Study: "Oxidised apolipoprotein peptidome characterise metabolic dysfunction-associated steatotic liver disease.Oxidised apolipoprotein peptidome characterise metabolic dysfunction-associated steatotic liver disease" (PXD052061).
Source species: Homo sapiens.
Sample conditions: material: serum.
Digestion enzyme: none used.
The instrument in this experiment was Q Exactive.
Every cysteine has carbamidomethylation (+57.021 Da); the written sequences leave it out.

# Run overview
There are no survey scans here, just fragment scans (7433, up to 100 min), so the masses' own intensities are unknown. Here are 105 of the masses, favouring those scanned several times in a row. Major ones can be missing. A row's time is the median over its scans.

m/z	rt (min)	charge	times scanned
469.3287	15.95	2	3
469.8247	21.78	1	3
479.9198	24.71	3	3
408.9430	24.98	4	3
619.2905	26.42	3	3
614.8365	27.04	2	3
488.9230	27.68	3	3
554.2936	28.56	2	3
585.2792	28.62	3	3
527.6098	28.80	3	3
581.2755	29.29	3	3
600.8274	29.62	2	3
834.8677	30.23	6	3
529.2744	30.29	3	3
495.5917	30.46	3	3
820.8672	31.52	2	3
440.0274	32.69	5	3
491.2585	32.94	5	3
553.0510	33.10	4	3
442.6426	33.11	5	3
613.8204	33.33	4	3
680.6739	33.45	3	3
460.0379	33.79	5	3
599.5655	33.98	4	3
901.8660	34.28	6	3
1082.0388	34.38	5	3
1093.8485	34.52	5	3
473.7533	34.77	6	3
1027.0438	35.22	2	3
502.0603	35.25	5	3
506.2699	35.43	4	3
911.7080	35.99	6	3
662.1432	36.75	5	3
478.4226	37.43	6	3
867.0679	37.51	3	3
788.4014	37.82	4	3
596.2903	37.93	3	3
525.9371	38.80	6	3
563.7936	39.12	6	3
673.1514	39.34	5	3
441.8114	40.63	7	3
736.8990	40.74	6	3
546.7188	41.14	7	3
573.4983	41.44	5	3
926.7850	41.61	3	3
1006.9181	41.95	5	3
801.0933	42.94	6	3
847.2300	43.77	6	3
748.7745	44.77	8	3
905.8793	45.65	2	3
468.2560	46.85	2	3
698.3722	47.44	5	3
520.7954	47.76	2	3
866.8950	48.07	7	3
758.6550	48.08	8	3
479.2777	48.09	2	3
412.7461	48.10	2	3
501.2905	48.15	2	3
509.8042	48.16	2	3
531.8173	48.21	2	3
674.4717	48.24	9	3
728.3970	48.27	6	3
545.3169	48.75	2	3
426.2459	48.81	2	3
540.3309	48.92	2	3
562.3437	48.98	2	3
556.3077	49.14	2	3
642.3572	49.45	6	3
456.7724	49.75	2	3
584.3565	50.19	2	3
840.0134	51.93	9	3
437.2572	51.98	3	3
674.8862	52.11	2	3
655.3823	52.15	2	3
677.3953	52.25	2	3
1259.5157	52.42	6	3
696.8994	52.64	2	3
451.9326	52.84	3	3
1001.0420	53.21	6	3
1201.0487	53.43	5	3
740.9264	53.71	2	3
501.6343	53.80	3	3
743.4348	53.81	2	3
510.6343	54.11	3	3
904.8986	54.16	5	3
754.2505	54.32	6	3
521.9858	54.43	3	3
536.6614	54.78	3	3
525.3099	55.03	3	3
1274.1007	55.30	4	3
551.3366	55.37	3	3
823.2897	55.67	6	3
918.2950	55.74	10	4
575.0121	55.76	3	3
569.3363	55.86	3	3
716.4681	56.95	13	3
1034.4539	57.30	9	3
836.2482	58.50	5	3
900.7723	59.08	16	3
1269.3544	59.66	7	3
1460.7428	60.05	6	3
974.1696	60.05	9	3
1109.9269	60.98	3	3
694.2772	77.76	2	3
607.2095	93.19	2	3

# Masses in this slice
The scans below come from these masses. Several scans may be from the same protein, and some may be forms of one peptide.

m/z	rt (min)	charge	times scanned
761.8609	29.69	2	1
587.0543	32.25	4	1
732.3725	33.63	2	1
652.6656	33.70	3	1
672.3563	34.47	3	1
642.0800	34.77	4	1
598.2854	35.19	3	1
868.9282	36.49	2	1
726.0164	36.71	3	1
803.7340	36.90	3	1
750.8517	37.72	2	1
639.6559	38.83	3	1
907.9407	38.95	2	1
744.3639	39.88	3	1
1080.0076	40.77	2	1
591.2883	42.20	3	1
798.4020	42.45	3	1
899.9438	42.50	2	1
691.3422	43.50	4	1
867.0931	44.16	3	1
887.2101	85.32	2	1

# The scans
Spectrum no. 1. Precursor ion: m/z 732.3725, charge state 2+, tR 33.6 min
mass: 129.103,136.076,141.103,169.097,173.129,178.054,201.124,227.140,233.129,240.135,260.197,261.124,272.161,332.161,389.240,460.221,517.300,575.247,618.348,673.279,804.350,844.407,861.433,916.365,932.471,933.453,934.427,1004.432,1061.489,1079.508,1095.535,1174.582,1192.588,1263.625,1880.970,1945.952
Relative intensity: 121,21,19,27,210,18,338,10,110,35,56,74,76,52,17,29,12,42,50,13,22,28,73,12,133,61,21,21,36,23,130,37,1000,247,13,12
Possible identities:
* SLAPYAQDTQEKL [0.99]
Fragment matches: {"y2+": 260.20, "y3+": 389.24, "y4+": 517.30, "y5+": 618.35, "y7+": 861.43, "y8+": 932.47, "y9+": 1095.54, "y10+": 1192.59, "y11+": 1263.63, "b2+": 201.12, "b3+": 272.16, "y7-NH3+": 844.41, "y10-H2O+": 1174.58, "a2+": 173.13, "AP-CO internal": 141.10, "AP internal": 169.10, "PY-CO internal": 233.13, "PY internal": 261.12, "APY internal": 332.16, "PYAQ internal": 460.22, "PYAQD internal": 575.25, "immonium Y": 136.08}

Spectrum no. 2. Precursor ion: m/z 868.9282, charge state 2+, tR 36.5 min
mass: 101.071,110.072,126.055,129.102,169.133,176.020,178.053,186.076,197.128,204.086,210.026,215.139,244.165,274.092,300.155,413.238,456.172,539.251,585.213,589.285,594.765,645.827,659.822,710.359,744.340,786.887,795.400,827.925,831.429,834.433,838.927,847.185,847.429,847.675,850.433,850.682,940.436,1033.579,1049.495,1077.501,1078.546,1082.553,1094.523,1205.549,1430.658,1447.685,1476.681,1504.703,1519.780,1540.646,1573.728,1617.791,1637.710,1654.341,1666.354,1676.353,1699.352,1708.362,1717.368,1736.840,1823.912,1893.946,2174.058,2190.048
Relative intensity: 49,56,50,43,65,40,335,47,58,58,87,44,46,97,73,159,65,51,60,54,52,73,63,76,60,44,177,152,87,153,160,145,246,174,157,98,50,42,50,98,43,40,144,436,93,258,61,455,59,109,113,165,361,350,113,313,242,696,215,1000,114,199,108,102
Possible identities:
* (pyro)-QDTQEKLNHQLEGLT [0.99]
Fragment matches: {"b4+": 456.17, "b5+": 585.21, "b8+": 940.44, "b9+": 1077.50, "b9++": 539.25, "b10+": 1205.55, "b11++": 659.82, "b12+": 1447.69, "b13+": 1504.70, "b14+": 1617.79, "y2-H2O+": 215.14, "b10-NH3++": 594.77, "b12-NH3+": 1430.66, "b13-NH3++": 744.34, "a9+": 1049.50, "precursor+": 1736.84, "LEG internal": 300.16, "LEGL internal": 413.24, "immonium Q": 101.07, "immonium H": 110.07}

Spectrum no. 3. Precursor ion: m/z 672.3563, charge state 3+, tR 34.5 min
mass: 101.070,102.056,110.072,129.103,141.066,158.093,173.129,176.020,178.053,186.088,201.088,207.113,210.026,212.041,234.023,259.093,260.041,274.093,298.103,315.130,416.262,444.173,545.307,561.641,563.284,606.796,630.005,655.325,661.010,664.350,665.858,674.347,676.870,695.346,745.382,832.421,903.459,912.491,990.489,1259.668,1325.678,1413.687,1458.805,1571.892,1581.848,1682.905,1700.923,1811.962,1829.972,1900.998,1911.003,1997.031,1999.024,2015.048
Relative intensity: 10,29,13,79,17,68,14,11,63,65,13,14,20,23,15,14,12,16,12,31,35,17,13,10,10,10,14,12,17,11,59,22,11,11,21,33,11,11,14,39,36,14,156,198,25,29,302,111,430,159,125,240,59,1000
Possible identities:
* NAEELKARISASAEELRQ [0.99]
Fragment matches: {"y3+": 416.26, "y4+": 545.31, "y5+": 674.35, "y6+": 745.38, "y7+": 832.42, "y8+": 903.46, "y9+": 990.49, "y11+": 1259.67, "y12++": 665.86, "y13+": 1458.81, "y14+": 1571.89, "y15+": 1700.92, "y16+": 1829.97, "y17+": 1901.00, "b2+": 186.09, "b3+": 315.13, "b4+": 444.17, "b8+": 912.49, "y15-H2O+": 1682.91, "y16-H2O+": 1811.96, "b3-NH3+": 298.10, "a2+": 158.09, "precursor+": 2015.05, "AE internal": 201.09, "EE internal": 259.09, "immonium Q": 101.07, "immonium E": 102.06}

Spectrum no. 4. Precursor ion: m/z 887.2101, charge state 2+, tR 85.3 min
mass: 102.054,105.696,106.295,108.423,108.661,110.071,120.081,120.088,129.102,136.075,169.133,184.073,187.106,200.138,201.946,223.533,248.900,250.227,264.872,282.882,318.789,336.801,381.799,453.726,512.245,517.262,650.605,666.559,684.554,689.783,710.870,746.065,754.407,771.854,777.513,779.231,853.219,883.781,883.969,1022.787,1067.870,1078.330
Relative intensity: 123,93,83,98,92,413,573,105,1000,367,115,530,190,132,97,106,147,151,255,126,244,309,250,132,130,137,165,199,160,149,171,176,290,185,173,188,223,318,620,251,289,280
Possible identities: no reliable match

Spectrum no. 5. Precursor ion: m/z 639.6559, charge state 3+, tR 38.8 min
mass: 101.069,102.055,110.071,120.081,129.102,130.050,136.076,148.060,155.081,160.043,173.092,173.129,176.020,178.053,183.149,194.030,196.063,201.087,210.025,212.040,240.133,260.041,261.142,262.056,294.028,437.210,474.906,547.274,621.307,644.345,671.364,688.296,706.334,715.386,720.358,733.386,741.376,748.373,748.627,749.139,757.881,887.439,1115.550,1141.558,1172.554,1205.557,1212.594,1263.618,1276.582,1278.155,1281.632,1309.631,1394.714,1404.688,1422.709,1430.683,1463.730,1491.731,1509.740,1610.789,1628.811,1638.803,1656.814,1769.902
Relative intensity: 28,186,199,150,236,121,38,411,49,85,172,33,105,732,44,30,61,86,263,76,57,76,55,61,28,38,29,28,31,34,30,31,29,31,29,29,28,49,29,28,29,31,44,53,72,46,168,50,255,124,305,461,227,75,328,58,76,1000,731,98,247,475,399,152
Possible identities:
* (pyro)-QKLGPHAGDVEGHLSFLE [0.99]
Fragment matches: {"y1+": 148.06, "y2+": 261.14, "b2+": 240.13, "b6+": 644.35, "b7+": 715.39, "b9+": 887.44, "b11+": 1115.55, "b12+": 1172.55, "b13+": 1309.63, "b14+": 1422.71, "b15+": 1509.74, "b16+": 1656.81, "b17+": 1769.90, "y1-H2O+": 130.05, "b14-H2O+": 1404.69, "b15-H2O+": 1491.73, "b16-H2O+": 1638.80, "a13+": 1281.63, "a14+": 1394.71, "a16+": 1628.81, "GP internal": 155.08, "EGHL internal": 437.21, "immonium Q": 101.07, "immonium E": 102.06, "immonium H": 110.07, "immonium F": 120.08}

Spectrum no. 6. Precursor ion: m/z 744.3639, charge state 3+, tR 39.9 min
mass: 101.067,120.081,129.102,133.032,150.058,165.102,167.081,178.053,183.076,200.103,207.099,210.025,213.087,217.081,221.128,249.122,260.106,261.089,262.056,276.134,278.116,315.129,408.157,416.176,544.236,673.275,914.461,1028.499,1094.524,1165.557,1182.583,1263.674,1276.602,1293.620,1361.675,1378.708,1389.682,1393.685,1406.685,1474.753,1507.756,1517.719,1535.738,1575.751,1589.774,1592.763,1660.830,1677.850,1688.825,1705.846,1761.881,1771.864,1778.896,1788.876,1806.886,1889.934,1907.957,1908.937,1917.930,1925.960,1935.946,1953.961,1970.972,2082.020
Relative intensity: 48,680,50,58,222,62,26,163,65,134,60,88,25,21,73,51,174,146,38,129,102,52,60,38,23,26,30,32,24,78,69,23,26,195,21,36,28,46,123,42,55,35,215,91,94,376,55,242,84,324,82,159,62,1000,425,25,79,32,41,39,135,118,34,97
Possible identities:
* AQDTQEKLNHQLEGLTFQM [0.99]
Fragment matches: {"y1+": 150.06, "y2+": 278.12, "b2+": 200.10, "b3+": 315.13, "b4+": 416.18, "b5+": 544.24, "b6+": 673.28, "b8+": 914.46, "b9+": 1028.50, "b10+": 1165.56, "b11+": 1293.62, "b13+": 1535.74, "b14+": 1592.76, "b15+": 1705.85, "b16+": 1806.89, "b17+": 1953.96, "b18+": 2082.02, "y2-H2O+": 260.11, "y2-NH3+": 261.09, "y3-NH3+": 408.16, "b2-NH3+": 183.08, "b12-NH3+": 1389.68, "b13-H2O+": 1517.72, "b15-NH3+": 1688.83, "b16-H2O+": 1788.88, "b17-H2O+": 1935.95, "a13+": 1507.76, "a15+": 1677.85, "a16+": 1778.90, "a17+": 1925.96, "DT internal": 217.08, "TF-CO internal": 221.13, "TF internal": 249.12, "FQ internal": 276.13, "immonium F": 120.08}

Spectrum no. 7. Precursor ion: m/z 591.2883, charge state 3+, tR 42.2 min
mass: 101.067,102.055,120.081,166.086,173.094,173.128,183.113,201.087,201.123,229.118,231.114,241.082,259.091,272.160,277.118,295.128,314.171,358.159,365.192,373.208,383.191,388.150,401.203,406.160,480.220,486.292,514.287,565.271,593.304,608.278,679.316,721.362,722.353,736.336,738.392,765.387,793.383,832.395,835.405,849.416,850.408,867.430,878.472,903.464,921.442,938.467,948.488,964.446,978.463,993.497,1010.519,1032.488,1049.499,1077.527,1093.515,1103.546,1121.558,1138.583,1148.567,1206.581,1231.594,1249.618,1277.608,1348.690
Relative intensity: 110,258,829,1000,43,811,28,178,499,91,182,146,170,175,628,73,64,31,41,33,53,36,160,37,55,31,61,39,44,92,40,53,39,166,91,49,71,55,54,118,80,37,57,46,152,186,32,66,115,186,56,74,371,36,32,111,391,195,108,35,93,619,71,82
Possible identities:
* SLAELGGHLDQQVEEF [0.99]
Fragment matches: {"y1+": 166.09, "y2+": 295.13, "b2+": 201.12, "b3+": 272.16, "b4+": 401.20, "b5+": 514.29, "b8+": 765.39, "b9+": 878.47, "b10+": 993.50, "b11+": 1121.56, "b12+": 1249.62, "b13+": 1348.69, "y2-H2O+": 277.12, "y3-H2O+": 406.16, "b2-H2O+": 183.11, "b11-H2O+": 1103.55, "b12-H2O+": 1231.59, "a2+": 173.13, "a4+": 373.21, "a5+": 486.29, "AE-CO internal": 173.09, "AE internal": 201.09, "LD internal": 229.12, "EE-H2O internal": 241.08, "EE internal": 259.09, "LAE internal": 314.17, "VEE internal": 358.16, "LGGH internal": 365.19, "immonium E": 102.06, "immonium F": 120.08}

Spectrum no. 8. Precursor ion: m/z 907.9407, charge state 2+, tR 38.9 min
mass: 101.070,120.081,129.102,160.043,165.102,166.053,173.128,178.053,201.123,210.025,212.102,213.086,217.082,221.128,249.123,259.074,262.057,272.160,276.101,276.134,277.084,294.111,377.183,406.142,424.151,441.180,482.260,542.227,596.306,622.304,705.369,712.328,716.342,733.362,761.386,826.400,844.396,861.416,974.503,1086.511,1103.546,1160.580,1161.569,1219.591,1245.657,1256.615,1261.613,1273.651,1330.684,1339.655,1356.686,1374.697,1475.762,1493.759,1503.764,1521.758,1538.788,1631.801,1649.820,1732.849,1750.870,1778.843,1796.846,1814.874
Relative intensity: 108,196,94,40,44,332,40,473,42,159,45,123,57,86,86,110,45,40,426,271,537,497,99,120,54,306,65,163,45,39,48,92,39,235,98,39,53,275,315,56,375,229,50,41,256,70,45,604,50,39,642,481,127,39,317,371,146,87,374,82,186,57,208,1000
Possible identities:
* (pyro)-QEKLNHQLEGLTFQM(ox) [0.99]
Fragment matches: {"y1+": 166.05, "y2+": 294.11, "y3+": 441.18, "y4+": 542.23, "y6+": 712.33, "b4+": 482.26, "b5+": 596.31, "b6+": 733.36, "b7+": 861.42, "b8+": 974.50, "b9+": 1103.55, "b11+": 1273.65, "b12+": 1374.70, "b13+": 1521.76, "b13++": 761.39, "b14+": 1649.82, "y2-H2O+": 276.10, "y2-NH3+": 277.08, "y3-CH4SO+": 377.18, "y3-NH3+": 424.15, "b7-NH3+": 844.40, "b9-NH3+": 1086.51, "b11-NH3+": 1256.62, "b12-H2O+": 1356.69, "b13-H2O+": 1503.76, "b14-H2O+": 1631.80, "a2+": 213.09, "a6+": 705.37, "a11+": 1245.66, "precursor+": 1814.87, "TF-CO internal": 221.13, "TF internal": 249.12, "GLT internal": 272.16, "FQ internal": 276.13, "immonium Q": 101.07, "immonium F": 120.08}

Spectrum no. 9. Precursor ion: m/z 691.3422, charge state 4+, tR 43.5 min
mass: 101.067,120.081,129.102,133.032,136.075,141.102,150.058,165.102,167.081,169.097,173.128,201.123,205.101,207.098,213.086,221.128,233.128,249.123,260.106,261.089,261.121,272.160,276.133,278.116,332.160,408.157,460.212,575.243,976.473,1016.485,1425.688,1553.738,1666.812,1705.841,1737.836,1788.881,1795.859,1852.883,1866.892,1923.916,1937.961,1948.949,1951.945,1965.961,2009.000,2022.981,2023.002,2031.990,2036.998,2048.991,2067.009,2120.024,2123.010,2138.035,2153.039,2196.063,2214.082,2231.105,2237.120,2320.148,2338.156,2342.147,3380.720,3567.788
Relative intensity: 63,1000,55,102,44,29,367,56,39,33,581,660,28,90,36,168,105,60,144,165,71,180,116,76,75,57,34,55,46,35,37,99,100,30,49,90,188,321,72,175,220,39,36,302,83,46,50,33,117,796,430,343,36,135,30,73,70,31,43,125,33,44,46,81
Relative to scan 6, the neutral mass is about 531.27 Da heavier. Shared peaks include that scan's y1+ and y2+. Moved by the same mass: scan 6's b13+ to 2067.01 (b18+ here), b15+ to 2237.12 (b20+ here), b16+ to 2338.16 (b21+ here).
Possible identities:
* SLAPYAQDTQEKLNHQLEGLTFQM [0.90]
Fragment matches: {"y1+": 150.06, "y2+": 278.12, "y17+": 2031.99, "y17++": 1016.49, "b2+": 201.12, "b3+": 272.16, "b17+": 1937.96, "b18+": 2067.01, "b20+": 2237.12, "b21+": 2338.16, "y2-H2O+": 260.11, "y2-NH3+": 261.09, "y3-NH3+": 408.16, "b18-H2O+": 2048.99, "b21-H2O+": 2320.15, "a2+": 173.13, "AP-CO internal": 141.10, "AP internal": 169.10, "TF-CO internal": 221.13, "PY-CO internal": 233.13, "TF internal": 249.12, "PY internal": 261.12, "FQ internal": 276.13, "APY internal": 332.16, "PYAQD internal": 575.24, "immonium F": 120.08, "immonium Y": 136.08}

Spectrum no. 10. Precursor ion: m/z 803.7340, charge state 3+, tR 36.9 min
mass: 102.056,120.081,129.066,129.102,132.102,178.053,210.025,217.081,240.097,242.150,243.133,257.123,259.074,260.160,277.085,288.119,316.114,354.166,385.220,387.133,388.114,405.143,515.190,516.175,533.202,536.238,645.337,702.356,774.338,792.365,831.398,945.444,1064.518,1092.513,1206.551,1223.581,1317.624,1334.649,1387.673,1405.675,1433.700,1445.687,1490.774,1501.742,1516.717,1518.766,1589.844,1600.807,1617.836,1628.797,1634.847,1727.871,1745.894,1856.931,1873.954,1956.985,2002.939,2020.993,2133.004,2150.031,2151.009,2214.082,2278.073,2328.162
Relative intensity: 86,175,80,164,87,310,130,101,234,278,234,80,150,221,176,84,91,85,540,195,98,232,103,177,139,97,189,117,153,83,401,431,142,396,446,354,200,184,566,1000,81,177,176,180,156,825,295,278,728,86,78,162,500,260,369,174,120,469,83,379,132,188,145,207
Possible identities:
* RVEPYGENFNKALVQQM(ox)EQL [0.99]
Fragment matches: {"y1+": 132.10, "y2+": 260.16, "y4+": 536.24, "b3+": 385.22, "b5+": 645.34, "b6+": 702.36, "b7+": 831.40, "b8+": 945.44, "b9+": 1092.51, "b10+": 1206.55, "b11+": 1334.65, "b12+": 1405.68, "b13+": 1518.77, "b14+": 1617.84, "b15+": 1745.89, "b16+": 1873.95, "b17+": 2020.99, "b18+": 2150.03, "b19+": 2278.07, "y2-H2O+": 242.15, "y2-NH3+": 243.13, "y6-H2O+": 774.34, "b2-NH3++": 120.08, "b11-NH3+": 1317.62, "b12-H2O+": 1387.67, "b13-NH3+": 1501.74, "b14-NH3+": 1600.81, "b15-H2O+": 1727.87, "b16-NH3+": 1856.93, "b17-CH4SO+": 1956.99, "b18-NH3+": 2133.00, "b19-CH4SO+": 2214.08, "a9+": 1064.52, "a13+": 1490.77, "a14+": 1589.84, "QQ internal": 257.12, "M(ox)E-H2O internal": 259.07, "M(ox)E internal": 277.09, "QM(ox)E-H2O internal": 387.13, "QM(ox)E internal": 405.14, "QQM(ox)E internal": 533.20, "immonium E": 102.06}

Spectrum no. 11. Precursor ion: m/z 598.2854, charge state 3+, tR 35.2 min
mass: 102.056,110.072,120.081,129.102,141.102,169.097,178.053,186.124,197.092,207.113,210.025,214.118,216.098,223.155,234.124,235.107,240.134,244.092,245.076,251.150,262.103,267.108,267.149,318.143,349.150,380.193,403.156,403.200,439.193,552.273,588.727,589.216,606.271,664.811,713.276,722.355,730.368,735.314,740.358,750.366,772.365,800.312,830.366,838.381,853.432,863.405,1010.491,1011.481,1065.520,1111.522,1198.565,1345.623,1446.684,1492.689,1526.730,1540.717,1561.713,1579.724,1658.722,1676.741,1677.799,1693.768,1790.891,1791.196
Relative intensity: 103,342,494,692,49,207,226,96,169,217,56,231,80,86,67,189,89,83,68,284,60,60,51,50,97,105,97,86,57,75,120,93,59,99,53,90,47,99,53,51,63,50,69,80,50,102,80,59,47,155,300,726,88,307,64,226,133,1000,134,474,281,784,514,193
Possible identities:
* VNSFFSTFKEKESQD [0.99]
Fragment matches: {"y2+": 262.10, "y5+": 606.27, "y6+": 735.31, "y7+": 863.41, "y9+": 1111.52, "y10+": 1198.57, "y11+": 1345.62, "y12+": 1492.69, "y13+": 1579.72, "y14+": 1693.77, "b2+": 214.12, "y2-H2O+": 244.09, "y2-NH3+": 245.08, "y13-H2O+": 1561.71, "y14-NH3+": 1676.74, "y14-H2O++": 838.38, "b2-NH3+": 197.09, "a2+": 186.12, "SF-CO internal": 207.11, "SQ internal": 216.10, "SF internal": 235.11, "NSF internal": 349.15, "immonium E": 102.06, "immonium F": 120.08}

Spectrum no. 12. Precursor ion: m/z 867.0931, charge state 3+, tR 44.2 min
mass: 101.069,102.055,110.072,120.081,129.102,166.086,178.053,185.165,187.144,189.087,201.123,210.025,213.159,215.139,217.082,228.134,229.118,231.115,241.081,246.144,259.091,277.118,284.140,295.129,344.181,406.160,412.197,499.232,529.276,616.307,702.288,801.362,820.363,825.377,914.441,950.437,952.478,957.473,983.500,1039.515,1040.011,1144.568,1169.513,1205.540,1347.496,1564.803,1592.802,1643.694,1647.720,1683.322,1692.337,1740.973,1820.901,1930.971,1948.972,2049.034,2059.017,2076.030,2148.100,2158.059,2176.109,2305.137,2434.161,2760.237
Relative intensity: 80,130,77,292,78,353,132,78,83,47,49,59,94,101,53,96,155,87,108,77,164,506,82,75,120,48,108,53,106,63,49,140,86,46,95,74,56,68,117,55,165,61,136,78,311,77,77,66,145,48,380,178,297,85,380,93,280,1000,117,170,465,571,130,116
Against scan 7, the neutral mass is about 827.41 Da heavier. Shared peaks include that scan's y1+ and y2+. Moved by the same mass: scan 7's b8+ to 1592.80 (b16+ here), b10+ to 1820.90 (b18+ here), b11+ to 1948.97 (b19+ here), b13+ to 2176.11 (b21+ here).
Possible identities:
* GNTEGLQKSLAELGGHLDQQVEEF [0.90]
Fragment matches: {"y1+": 166.09, "y2+": 295.13, "b16+": 1592.80, "b18+": 1820.90, "b19+": 1948.97, "b21+": 2176.11, "b22+": 2305.14, "y2-H2O+": 277.12, "y3-H2O+": 406.16, "b19-H2O+": 1930.97, "b20-H2O+": 2059.02, "b22-NH3++": 1144.57, "a16+": 1564.80, "a21+": 2148.10, "LGG internal": 228.13, "immonium Q": 101.07, "immonium E": 102.06, "immonium H": 110.07, "immonium F": 120.08}

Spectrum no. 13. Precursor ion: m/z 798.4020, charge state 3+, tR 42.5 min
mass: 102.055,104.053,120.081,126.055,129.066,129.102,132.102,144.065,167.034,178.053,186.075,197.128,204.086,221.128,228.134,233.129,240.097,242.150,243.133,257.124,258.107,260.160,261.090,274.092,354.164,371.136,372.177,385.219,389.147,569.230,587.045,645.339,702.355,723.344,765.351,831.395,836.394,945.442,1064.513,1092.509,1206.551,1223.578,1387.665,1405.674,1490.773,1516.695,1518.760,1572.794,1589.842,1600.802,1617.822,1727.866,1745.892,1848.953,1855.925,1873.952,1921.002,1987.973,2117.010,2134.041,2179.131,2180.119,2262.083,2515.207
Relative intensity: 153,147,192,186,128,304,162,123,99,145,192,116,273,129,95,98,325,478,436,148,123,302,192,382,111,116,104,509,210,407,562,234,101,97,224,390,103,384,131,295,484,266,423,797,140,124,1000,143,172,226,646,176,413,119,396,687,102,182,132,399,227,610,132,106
Compared with scan 10, this peptide measures about 16.00 Da lighter. Shared peaks include that scan's b10+, b12+, b13+, b14+, b15+, b16+, y1+ and y2+. Moved by the same mass: that scan's b18+ to 2134.04, b19+ to 2262.08.
Possible identities:
* RVEPYGENFNKALVQQMEQL [0.99]
Fragment matches: {"y1+": 132.10, "y2+": 260.16, "b3+": 385.22, "b5+": 645.34, "b6+": 702.36, "b7+": 831.40, "b8+": 945.44, "b9+": 1092.51, "b10+": 1206.55, "b12+": 1405.67, "b13+": 1518.76, "b14+": 1617.82, "b15+": 1745.89, "b16+": 1873.95, "b18+": 2134.04, "b19+": 2262.08, "y2-H2O+": 242.15, "y2-NH3+": 243.13, "y3-NH3+": 372.18, "b4-NH3++": 233.13, "b12-H2O+": 1387.67, "b14-NH3+": 1600.80, "b16-H2O+": 1855.93, "b17-NH3+": 1987.97, "b18-NH3+": 2117.01, "a9+": 1064.51, "a13+": 1490.77, "a14+": 1589.84, "VQ internal": 228.13, "EQ-H2O internal": 240.10, "QQ internal": 257.12, "EQ internal": 258.11, "ME internal": 261.09, "QME-H2O internal": 371.14, "QME internal": 389.15, "immonium E": 102.06, "immonium M": 104.05}

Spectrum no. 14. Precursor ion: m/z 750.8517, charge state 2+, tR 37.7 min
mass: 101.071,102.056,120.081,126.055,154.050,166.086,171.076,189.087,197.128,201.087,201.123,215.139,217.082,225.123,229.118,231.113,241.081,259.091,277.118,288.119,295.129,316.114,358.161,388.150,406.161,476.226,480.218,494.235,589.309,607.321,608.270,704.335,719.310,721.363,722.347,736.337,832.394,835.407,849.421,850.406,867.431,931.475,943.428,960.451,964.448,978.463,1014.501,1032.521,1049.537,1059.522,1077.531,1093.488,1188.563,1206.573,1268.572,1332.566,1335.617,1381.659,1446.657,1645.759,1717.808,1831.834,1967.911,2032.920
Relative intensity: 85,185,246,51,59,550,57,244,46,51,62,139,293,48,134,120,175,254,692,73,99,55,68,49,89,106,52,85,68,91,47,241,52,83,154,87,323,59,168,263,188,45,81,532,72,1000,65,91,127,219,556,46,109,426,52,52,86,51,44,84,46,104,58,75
Compared with scan 7, the neutral mass is about 271.15 Da lighter. The peaks in common include scan 7's y1+ and y2+. Moved by the same mass: scan 7's b8+ to 494.24 (b5+ here), b9+ to 607.32 (b6+ here), b10+ to 722.35 (b7+ here), b11+ to 850.41 (b8+ here), b12+ to 978.46 (b9+ here).
Possible identities:
* ELGGHLDQQVEEF [0.99]
Fragment matches: {"y1+": 166.09, "y2+": 295.13, "b5+": 494.24, "b6+": 607.32, "b7+": 722.35, "b8+": 850.41, "b9+": 978.46, "b10+": 1077.53, "b11+": 1206.57, "b12+": 1335.62, "y2-H2O+": 277.12, "y3-H2O+": 406.16, "b2-H2O+": 225.12, "b5-H2O+": 476.23, "b6-H2O+": 589.31, "b7-H2O+": 704.34, "b8-H2O+": 832.39, "b9-H2O+": 960.45, "b10-H2O+": 1059.52, "b11-H2O+": 1188.56, "a1+": 102.06, "a2+": 215.14, "a10+": 1049.54, "LD-CO internal": 201.12, "LD internal": 229.12, "EE-H2O internal": 241.08, "EE internal": 259.09, "VEE internal": 358.16, "immonium Q": 101.07, "immonium F": 120.08}

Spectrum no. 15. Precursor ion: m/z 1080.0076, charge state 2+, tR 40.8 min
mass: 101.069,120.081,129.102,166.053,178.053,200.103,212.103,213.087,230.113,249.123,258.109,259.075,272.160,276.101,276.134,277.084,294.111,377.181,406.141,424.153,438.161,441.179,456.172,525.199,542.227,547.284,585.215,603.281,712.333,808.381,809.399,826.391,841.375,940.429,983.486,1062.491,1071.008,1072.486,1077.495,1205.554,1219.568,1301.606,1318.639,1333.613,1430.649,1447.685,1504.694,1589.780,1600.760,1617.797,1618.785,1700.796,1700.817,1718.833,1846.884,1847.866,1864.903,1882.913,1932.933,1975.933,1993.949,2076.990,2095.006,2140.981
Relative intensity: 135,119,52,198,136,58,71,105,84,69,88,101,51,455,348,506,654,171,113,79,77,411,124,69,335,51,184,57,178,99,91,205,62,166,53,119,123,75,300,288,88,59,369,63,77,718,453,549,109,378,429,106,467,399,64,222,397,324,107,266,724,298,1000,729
Relative to scan 8, this peptide measures about 344.13 Da heavier. Recurring here: that scan's y1+, y2+, y3+, y4+ and y6+. Moved by the same mass: that scan's b4+ to 826.39 (b7+ here), b5+ to 940.43 (b8+ here), b6+ to 1077.50 (b9+ here), b7+ to 1205.55 (b10+ here), b8+ to 1318.64 (b11+ here).
Possible identities:
* (pyro)-QDTQEKLNHQLEGLTFQM(ox) [0.99]
Fragment matches: {"y1+": 166.05, "y2+": 294.11, "y3+": 441.18, "y4+": 542.23, "y6+": 712.33, "y7+": 841.38, "y10+": 1219.57, "y11+": 1333.61, "y16+": 1932.93, "b4+": 456.17, "b5+": 585.22, "b7+": 826.39, "b8+": 940.43, "b9+": 1077.50, "b10+": 1205.55, "b10++": 603.28, "b11+": 1318.64, "b12+": 1447.69, "b13+": 1504.69, "b14+": 1617.80, "b14++": 809.40, "b15+": 1718.83, "b17+": 1993.95, "y2-CH4SO+": 230.11, "y2-H2O+": 276.10, "y2-NH3+": 277.08, "y3-CH4SO+": 377.18, "y3-NH3+": 424.15, "y4-NH3+": 525.20, "b4-H2O+": 438.16, "b7-H2O+": 808.38, "b11-NH3+": 1301.61, "b12-NH3+": 1430.65, "b14-NH3+": 1600.76, "b15-H2O+": 1700.82, "b17-H2O+": 1975.93, "a14+": 1589.78, "precursor-H2O++": 1071.01, "TF internal": 249.12, "QE internal": 258.11, "GLT internal": 272.16, "FQ internal": 276.13, "immonium Q": 101.07, "immonium F": 120.08}

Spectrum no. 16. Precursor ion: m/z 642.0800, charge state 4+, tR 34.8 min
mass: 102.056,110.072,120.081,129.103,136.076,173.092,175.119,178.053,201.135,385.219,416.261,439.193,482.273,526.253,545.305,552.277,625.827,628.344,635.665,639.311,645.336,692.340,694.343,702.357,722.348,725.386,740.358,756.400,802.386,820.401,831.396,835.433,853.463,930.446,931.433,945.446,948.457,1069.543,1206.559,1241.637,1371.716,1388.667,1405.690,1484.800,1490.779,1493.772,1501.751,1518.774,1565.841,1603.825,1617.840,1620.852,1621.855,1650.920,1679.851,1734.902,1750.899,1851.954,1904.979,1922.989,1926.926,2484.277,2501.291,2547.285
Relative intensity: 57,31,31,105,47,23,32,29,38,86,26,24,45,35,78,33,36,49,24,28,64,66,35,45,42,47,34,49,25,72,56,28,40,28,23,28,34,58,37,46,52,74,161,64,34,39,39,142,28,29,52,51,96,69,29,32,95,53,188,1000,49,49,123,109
Against scan 10, this peptide measures about 156.11 Da heavier. Recurring here: that scan's b5+, b6+, b7+, b8+, b10+, b12+, b13+ and b14+. Shifted by that mass: scan 10's y2+ to 416.26 (y3+ here), y4+ to 692.34 (y5+ here).
Possible identities:
* RVEPYGENFNKALVQQM(ox)EQLR [0.99]
Fragment matches: {"y1+": 175.12, "y3+": 416.26, "y4+": 545.31, "y5+": 692.34, "y6+": 820.40, "y7+": 948.46, "y13+": 1620.85, "y14+": 1734.90, "b3+": 385.22, "b4+": 482.27, "b5+": 645.34, "b6+": 702.36, "b7+": 831.40, "b8+": 945.45, "b10+": 1206.56, "b12+": 1405.69, "b13+": 1518.77, "b14+": 1617.84, "y5-CH4SO+": 628.34, "y6-CH4SO+": 756.40, "y6-H2O+": 802.39, "y7-H2O+": 930.45, "y7-NH3+": 931.43, "y13-NH3+": 1603.83, "b2-NH3++": 120.08, "b12-NH3+": 1388.67, "b12-H2O++": 694.34, "b13-NH3+": 1501.75, "a13+": 1490.78, "immonium E": 102.06, "immonium Y": 136.08, "y13+ iso1": 1621.86}

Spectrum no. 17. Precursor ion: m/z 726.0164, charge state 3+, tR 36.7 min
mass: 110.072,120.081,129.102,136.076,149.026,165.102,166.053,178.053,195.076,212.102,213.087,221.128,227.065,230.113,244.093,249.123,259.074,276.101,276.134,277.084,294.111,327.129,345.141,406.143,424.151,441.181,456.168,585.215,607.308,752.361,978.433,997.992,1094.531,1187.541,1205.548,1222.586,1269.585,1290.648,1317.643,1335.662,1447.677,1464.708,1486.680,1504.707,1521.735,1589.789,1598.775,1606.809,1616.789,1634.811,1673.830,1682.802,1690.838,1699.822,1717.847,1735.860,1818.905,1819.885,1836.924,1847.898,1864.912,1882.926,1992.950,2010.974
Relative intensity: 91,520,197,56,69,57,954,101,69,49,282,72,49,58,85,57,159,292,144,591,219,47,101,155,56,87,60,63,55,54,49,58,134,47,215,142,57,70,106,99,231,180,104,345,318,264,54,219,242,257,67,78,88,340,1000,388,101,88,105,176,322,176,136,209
Against scan 15, this peptide measures about 17.03 Da heavier. Shared peaks include scan 15's y1+, y2+ and y3+. Moved by the same mass: scan 15's b9+ to 1094.53, b10+ to 1222.59, b11+ to 1335.66, b12+ to 1464.71, b13+ to 1521.74.
Possible identities:
* QDTQEKLNHQLEGLTFQM(ox) [0.99]
Fragment matches: {"y1+": 166.05, "y2+": 294.11, "y3+": 441.18, "b2+": 244.09, "b3+": 345.14, "b9+": 1094.53, "b10+": 1222.59, "b11+": 1335.66, "b12+": 1464.71, "b13+": 1521.74, "b14+": 1634.81, "b15+": 1735.86, "b16+": 1882.93, "b17+": 2010.97, "y2-CH4SO+": 230.11, "y2-H2O+": 276.10, "y2-NH3+": 277.08, "y3-NH3+": 424.15, "b2-NH3+": 227.07, "b3-H2O+": 327.13, "b4-NH3+": 456.17, "b5-NH3+": 585.22, "b10-NH3+": 1205.55, "b11-H2O+": 1317.64, "b12-NH3+": 1447.68, "b13-NH3+": 1504.71, "b13-H2O++": 752.36, "b14-H2O+": 1616.79, "b15-H2O+": 1717.85, "b16-H2O+": 1864.91, "a14+": 1606.81, "TF-CO internal": 221.13, "TF internal": 249.12, "FQ internal": 276.13, "immonium H": 110.07, "immonium F": 120.08}

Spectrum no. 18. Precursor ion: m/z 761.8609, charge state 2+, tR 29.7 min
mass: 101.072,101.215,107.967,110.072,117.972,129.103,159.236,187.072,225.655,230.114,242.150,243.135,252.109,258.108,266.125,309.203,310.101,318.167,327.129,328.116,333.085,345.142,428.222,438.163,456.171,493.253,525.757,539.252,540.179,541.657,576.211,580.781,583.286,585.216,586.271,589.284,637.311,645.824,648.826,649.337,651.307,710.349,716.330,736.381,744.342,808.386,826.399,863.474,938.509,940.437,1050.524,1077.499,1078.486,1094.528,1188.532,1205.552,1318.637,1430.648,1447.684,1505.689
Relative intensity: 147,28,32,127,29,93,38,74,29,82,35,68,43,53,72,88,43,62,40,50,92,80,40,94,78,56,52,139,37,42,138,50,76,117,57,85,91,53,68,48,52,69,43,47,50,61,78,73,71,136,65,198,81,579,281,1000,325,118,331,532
Against scan 2, this peptide measures about 214.13 Da lighter. Shared peaks include scan 2's b4+, b5+, b8+, b9+, b9++, b10+ and b12+.
Possible identities:
* (pyro)-QDTQEKLNHQLEG [0.99]
Fragment matches: {"y3+": 318.17, "y5+": 583.29, "y8+": 938.51, "y11++": 648.83, "b3+": 328.12, "b4+": 456.17, "b5+": 585.22, "b7+": 826.40, "b8+": 940.44, "b9+": 1077.50, "b9++": 539.25, "b10+": 1205.55, "b11+": 1318.64, "b12+": 1447.68, "y2-H2O+": 187.07, "y9-NH3+": 1050.52, "b3-H2O+": 310.10, "b4-H2O+": 438.16, "b7-H2O+": 808.39, "b10-NH3+": 1188.53, "b11-NH3++": 651.31, "b12-NH3+": 1430.65, "TQ internal": 230.11, "QL internal": 242.15, "LE internal": 243.14, "NH internal": 252.11, "QE internal": 258.11, "HQ internal": 266.13, "DTQ-H2O internal": 327.13, "DTQ internal": 345.14, "LNHQ internal": 493.25, "immonium Q": 101.07, "immonium H": 110.07}

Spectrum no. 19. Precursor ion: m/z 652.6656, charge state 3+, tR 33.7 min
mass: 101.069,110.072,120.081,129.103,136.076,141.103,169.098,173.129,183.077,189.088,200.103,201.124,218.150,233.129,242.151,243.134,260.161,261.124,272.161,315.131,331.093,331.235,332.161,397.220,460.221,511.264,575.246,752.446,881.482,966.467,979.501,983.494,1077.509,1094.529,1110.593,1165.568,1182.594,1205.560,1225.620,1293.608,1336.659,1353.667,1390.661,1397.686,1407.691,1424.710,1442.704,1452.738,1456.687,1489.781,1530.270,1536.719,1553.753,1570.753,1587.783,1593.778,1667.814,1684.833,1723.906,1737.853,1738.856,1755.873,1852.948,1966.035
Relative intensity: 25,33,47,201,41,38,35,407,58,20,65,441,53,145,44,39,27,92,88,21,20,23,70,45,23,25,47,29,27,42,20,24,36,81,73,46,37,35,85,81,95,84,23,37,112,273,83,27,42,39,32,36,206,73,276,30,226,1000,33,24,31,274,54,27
Against scan 1, this peptide measures about 492.24 Da heavier. Recurring here: that scan's b2+ and b3+. Shifted by that mass: scan 1's y2+ to 752.45 (y6+ here), y3+ to 881.48 (y7+ here), y5+ to 1110.59 (y9+ here), y7+ to 1353.67 (y11+ here), y8+ to 1424.71 (y12+ here).
Possible identities:
* SLAPYAQDTQEKLNHQL [0.99]
Fragment matches: {"y2+": 260.16, "y3+": 397.22, "y4+": 511.26, "y6+": 752.45, "y7+": 881.48, "y9+": 1110.59, "y10+": 1225.62, "y11+": 1353.67, "y12+": 1424.71, "y13+": 1587.78, "y14+": 1684.83, "y15+": 1755.87, "b2+": 201.12, "b3+": 272.16, "y2-H2O+": 242.15, "y2-NH3+": 243.13, "y11-NH3+": 1336.66, "y12-NH3+": 1407.69, "y13-NH3+": 1570.75, "y14-NH3+": 1667.81, "y15-H2O+": 1737.85, "y15-NH3+": 1738.86, "a2+": 173.13, "AP-CO internal": 141.10, "AP internal": 169.10, "AQ internal": 200.10, "PY-CO internal": 233.13, "PY internal": 261.12, "AQD internal": 315.13, "APY internal": 332.16, "PYAQ internal": 460.22, "PYAQD internal": 575.25, "immonium H": 110.07, "immonium Y": 136.08}

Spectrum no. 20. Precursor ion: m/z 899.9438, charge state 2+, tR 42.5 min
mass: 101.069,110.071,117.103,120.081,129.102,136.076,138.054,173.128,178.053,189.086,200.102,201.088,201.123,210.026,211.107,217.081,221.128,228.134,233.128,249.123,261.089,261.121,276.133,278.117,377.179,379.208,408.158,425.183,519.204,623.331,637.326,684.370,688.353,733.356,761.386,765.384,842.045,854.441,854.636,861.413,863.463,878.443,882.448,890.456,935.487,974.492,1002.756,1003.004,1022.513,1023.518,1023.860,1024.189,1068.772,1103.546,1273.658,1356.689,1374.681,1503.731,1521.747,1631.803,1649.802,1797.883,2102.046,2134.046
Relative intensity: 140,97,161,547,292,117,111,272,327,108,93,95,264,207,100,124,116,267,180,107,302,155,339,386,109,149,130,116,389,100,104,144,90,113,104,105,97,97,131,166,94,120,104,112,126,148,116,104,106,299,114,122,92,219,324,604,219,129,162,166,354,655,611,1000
Compared with scan 8, the neutral mass is about 15.99 Da lighter. Shared peaks include scan 8's b7+, b8+, b9+, b11+, b12+, b13+, b13++ and b14+. Moved by the same mass: that scan's y2+ to 278.12, y3+ to 425.18.
Possible identities:
* (pyro)-QEKLNHQLEGLTFQM [0.99]
Fragment matches: {"y2+": 278.12, "y3+": 425.18, "b6+": 733.36, "b7+": 861.41, "b8+": 974.49, "b9+": 1103.55, "b11+": 1273.66, "b11++": 637.33, "b12+": 1374.68, "b13+": 1521.75, "b13++": 761.39, "b14+": 1649.80, "y2-NH3+": 261.09, "y3-NH3+": 408.16, "b12-H2O+": 1356.69, "b13-H2O+": 1503.73, "b14-H2O+": 1631.80, "TFQ internal": 377.18, "HQL internal": 379.21, "immonium Q": 101.07, "immonium H": 110.07, "immonium F": 120.08}

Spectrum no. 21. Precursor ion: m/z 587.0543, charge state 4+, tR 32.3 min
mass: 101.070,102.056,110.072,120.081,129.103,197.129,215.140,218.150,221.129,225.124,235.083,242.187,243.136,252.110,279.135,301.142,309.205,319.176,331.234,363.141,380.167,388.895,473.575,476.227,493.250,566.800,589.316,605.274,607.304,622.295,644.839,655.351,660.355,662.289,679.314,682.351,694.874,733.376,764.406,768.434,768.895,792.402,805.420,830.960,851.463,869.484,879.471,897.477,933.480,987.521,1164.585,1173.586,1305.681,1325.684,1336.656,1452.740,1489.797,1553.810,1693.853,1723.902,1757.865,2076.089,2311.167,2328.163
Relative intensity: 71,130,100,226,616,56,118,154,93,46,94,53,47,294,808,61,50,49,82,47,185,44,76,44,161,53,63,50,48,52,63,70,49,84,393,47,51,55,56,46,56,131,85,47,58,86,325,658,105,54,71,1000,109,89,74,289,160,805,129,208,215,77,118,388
Possible identities:
* NHQLEGLTFQM(ox)KKNAEELKA [0.99]
Fragment matches: {"y2+": 218.15, "y3+": 331.23, "y5+": 589.32, "y6+": 660.36, "y11+": 1305.68, "y12+": 1452.74, "y13+": 1553.81, "y15+": 1723.90, "b2+": 252.11, "b3+": 380.17, "b4+": 493.25, "b5+": 622.30, "b6+": 679.31, "b7+": 792.40, "y11-NH3++": 644.84, "y13-CH4SO+": 1489.80, "y13-NH3++": 768.90, "y18-H2O+": 2076.09, "b2-NH3+": 235.08, "b3-NH3+": 363.14, "b4-NH3+": 476.23, "b5-NH3+": 605.27, "b6-NH3+": 662.29, "a7+": 764.41, "immonium Q": 101.07, "immonium E": 102.06, "immonium H": 110.07, "immonium F": 120.08}

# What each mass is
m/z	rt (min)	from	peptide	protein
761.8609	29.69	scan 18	(pyro)-QDTQEKLNHQLEG	APOA4
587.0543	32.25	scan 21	NHQLEGLTFQM(ox)KKNAEELKA	APOA4
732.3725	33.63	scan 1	SLAPYAQDTQEKL	APOA4
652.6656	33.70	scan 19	SLAPYAQDTQEKLNHQL	APOA4
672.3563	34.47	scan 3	NAEELKARISASAEELRQ	APOA4
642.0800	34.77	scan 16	RVEPYGENFNKALVQQM(ox)EQLR	APOA4
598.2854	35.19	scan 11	VNSFFSTFKEKESQD	APOA4
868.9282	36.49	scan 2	(pyro)-QDTQEKLNHQLEGLT	APOA4
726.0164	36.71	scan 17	QDTQEKLNHQLEGLTFQM(ox)	APOA4
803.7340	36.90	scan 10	RVEPYGENFNKALVQQM(ox)EQL	APOA4
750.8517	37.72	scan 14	ELGGHLDQQVEEF	APOA4
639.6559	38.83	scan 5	(pyro)-QKLGPHAGDVEGHLSFLE	APOA4
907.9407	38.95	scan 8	(pyro)-QEKLNHQLEGLTFQM(ox)	APOA4
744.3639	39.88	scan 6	AQDTQEKLNHQLEGLTFQM	APOA4
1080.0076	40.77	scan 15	(pyro)-QDTQEKLNHQLEGLTFQM(ox)	APOA4
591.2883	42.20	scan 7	SLAELGGHLDQQVEEF	APOA4
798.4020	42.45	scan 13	RVEPYGENFNKALVQQMEQL	APOA4
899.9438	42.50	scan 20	(pyro)-QEKLNHQLEGLTFQM	APOA4
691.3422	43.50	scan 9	SLAPYAQDTQEKLNHQLEGLTFQM	APOA4
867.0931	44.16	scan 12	GNTEGLQKSLAELGGHLDQQVEEF	APOA4
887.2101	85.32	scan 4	not assigned	-

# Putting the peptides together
- Scans 1, 2, 3, 5, 6, 7, 8, 9, 10, 11, 12, 13, 14, 15, 16, 17, 18, 19, 20 and 21: 17 peptides of Apolipoprotein A-IV (APOA4, P06727). These scans cover residues 222-265, 280-303, 306-344 and 351-365 of its 396 residues.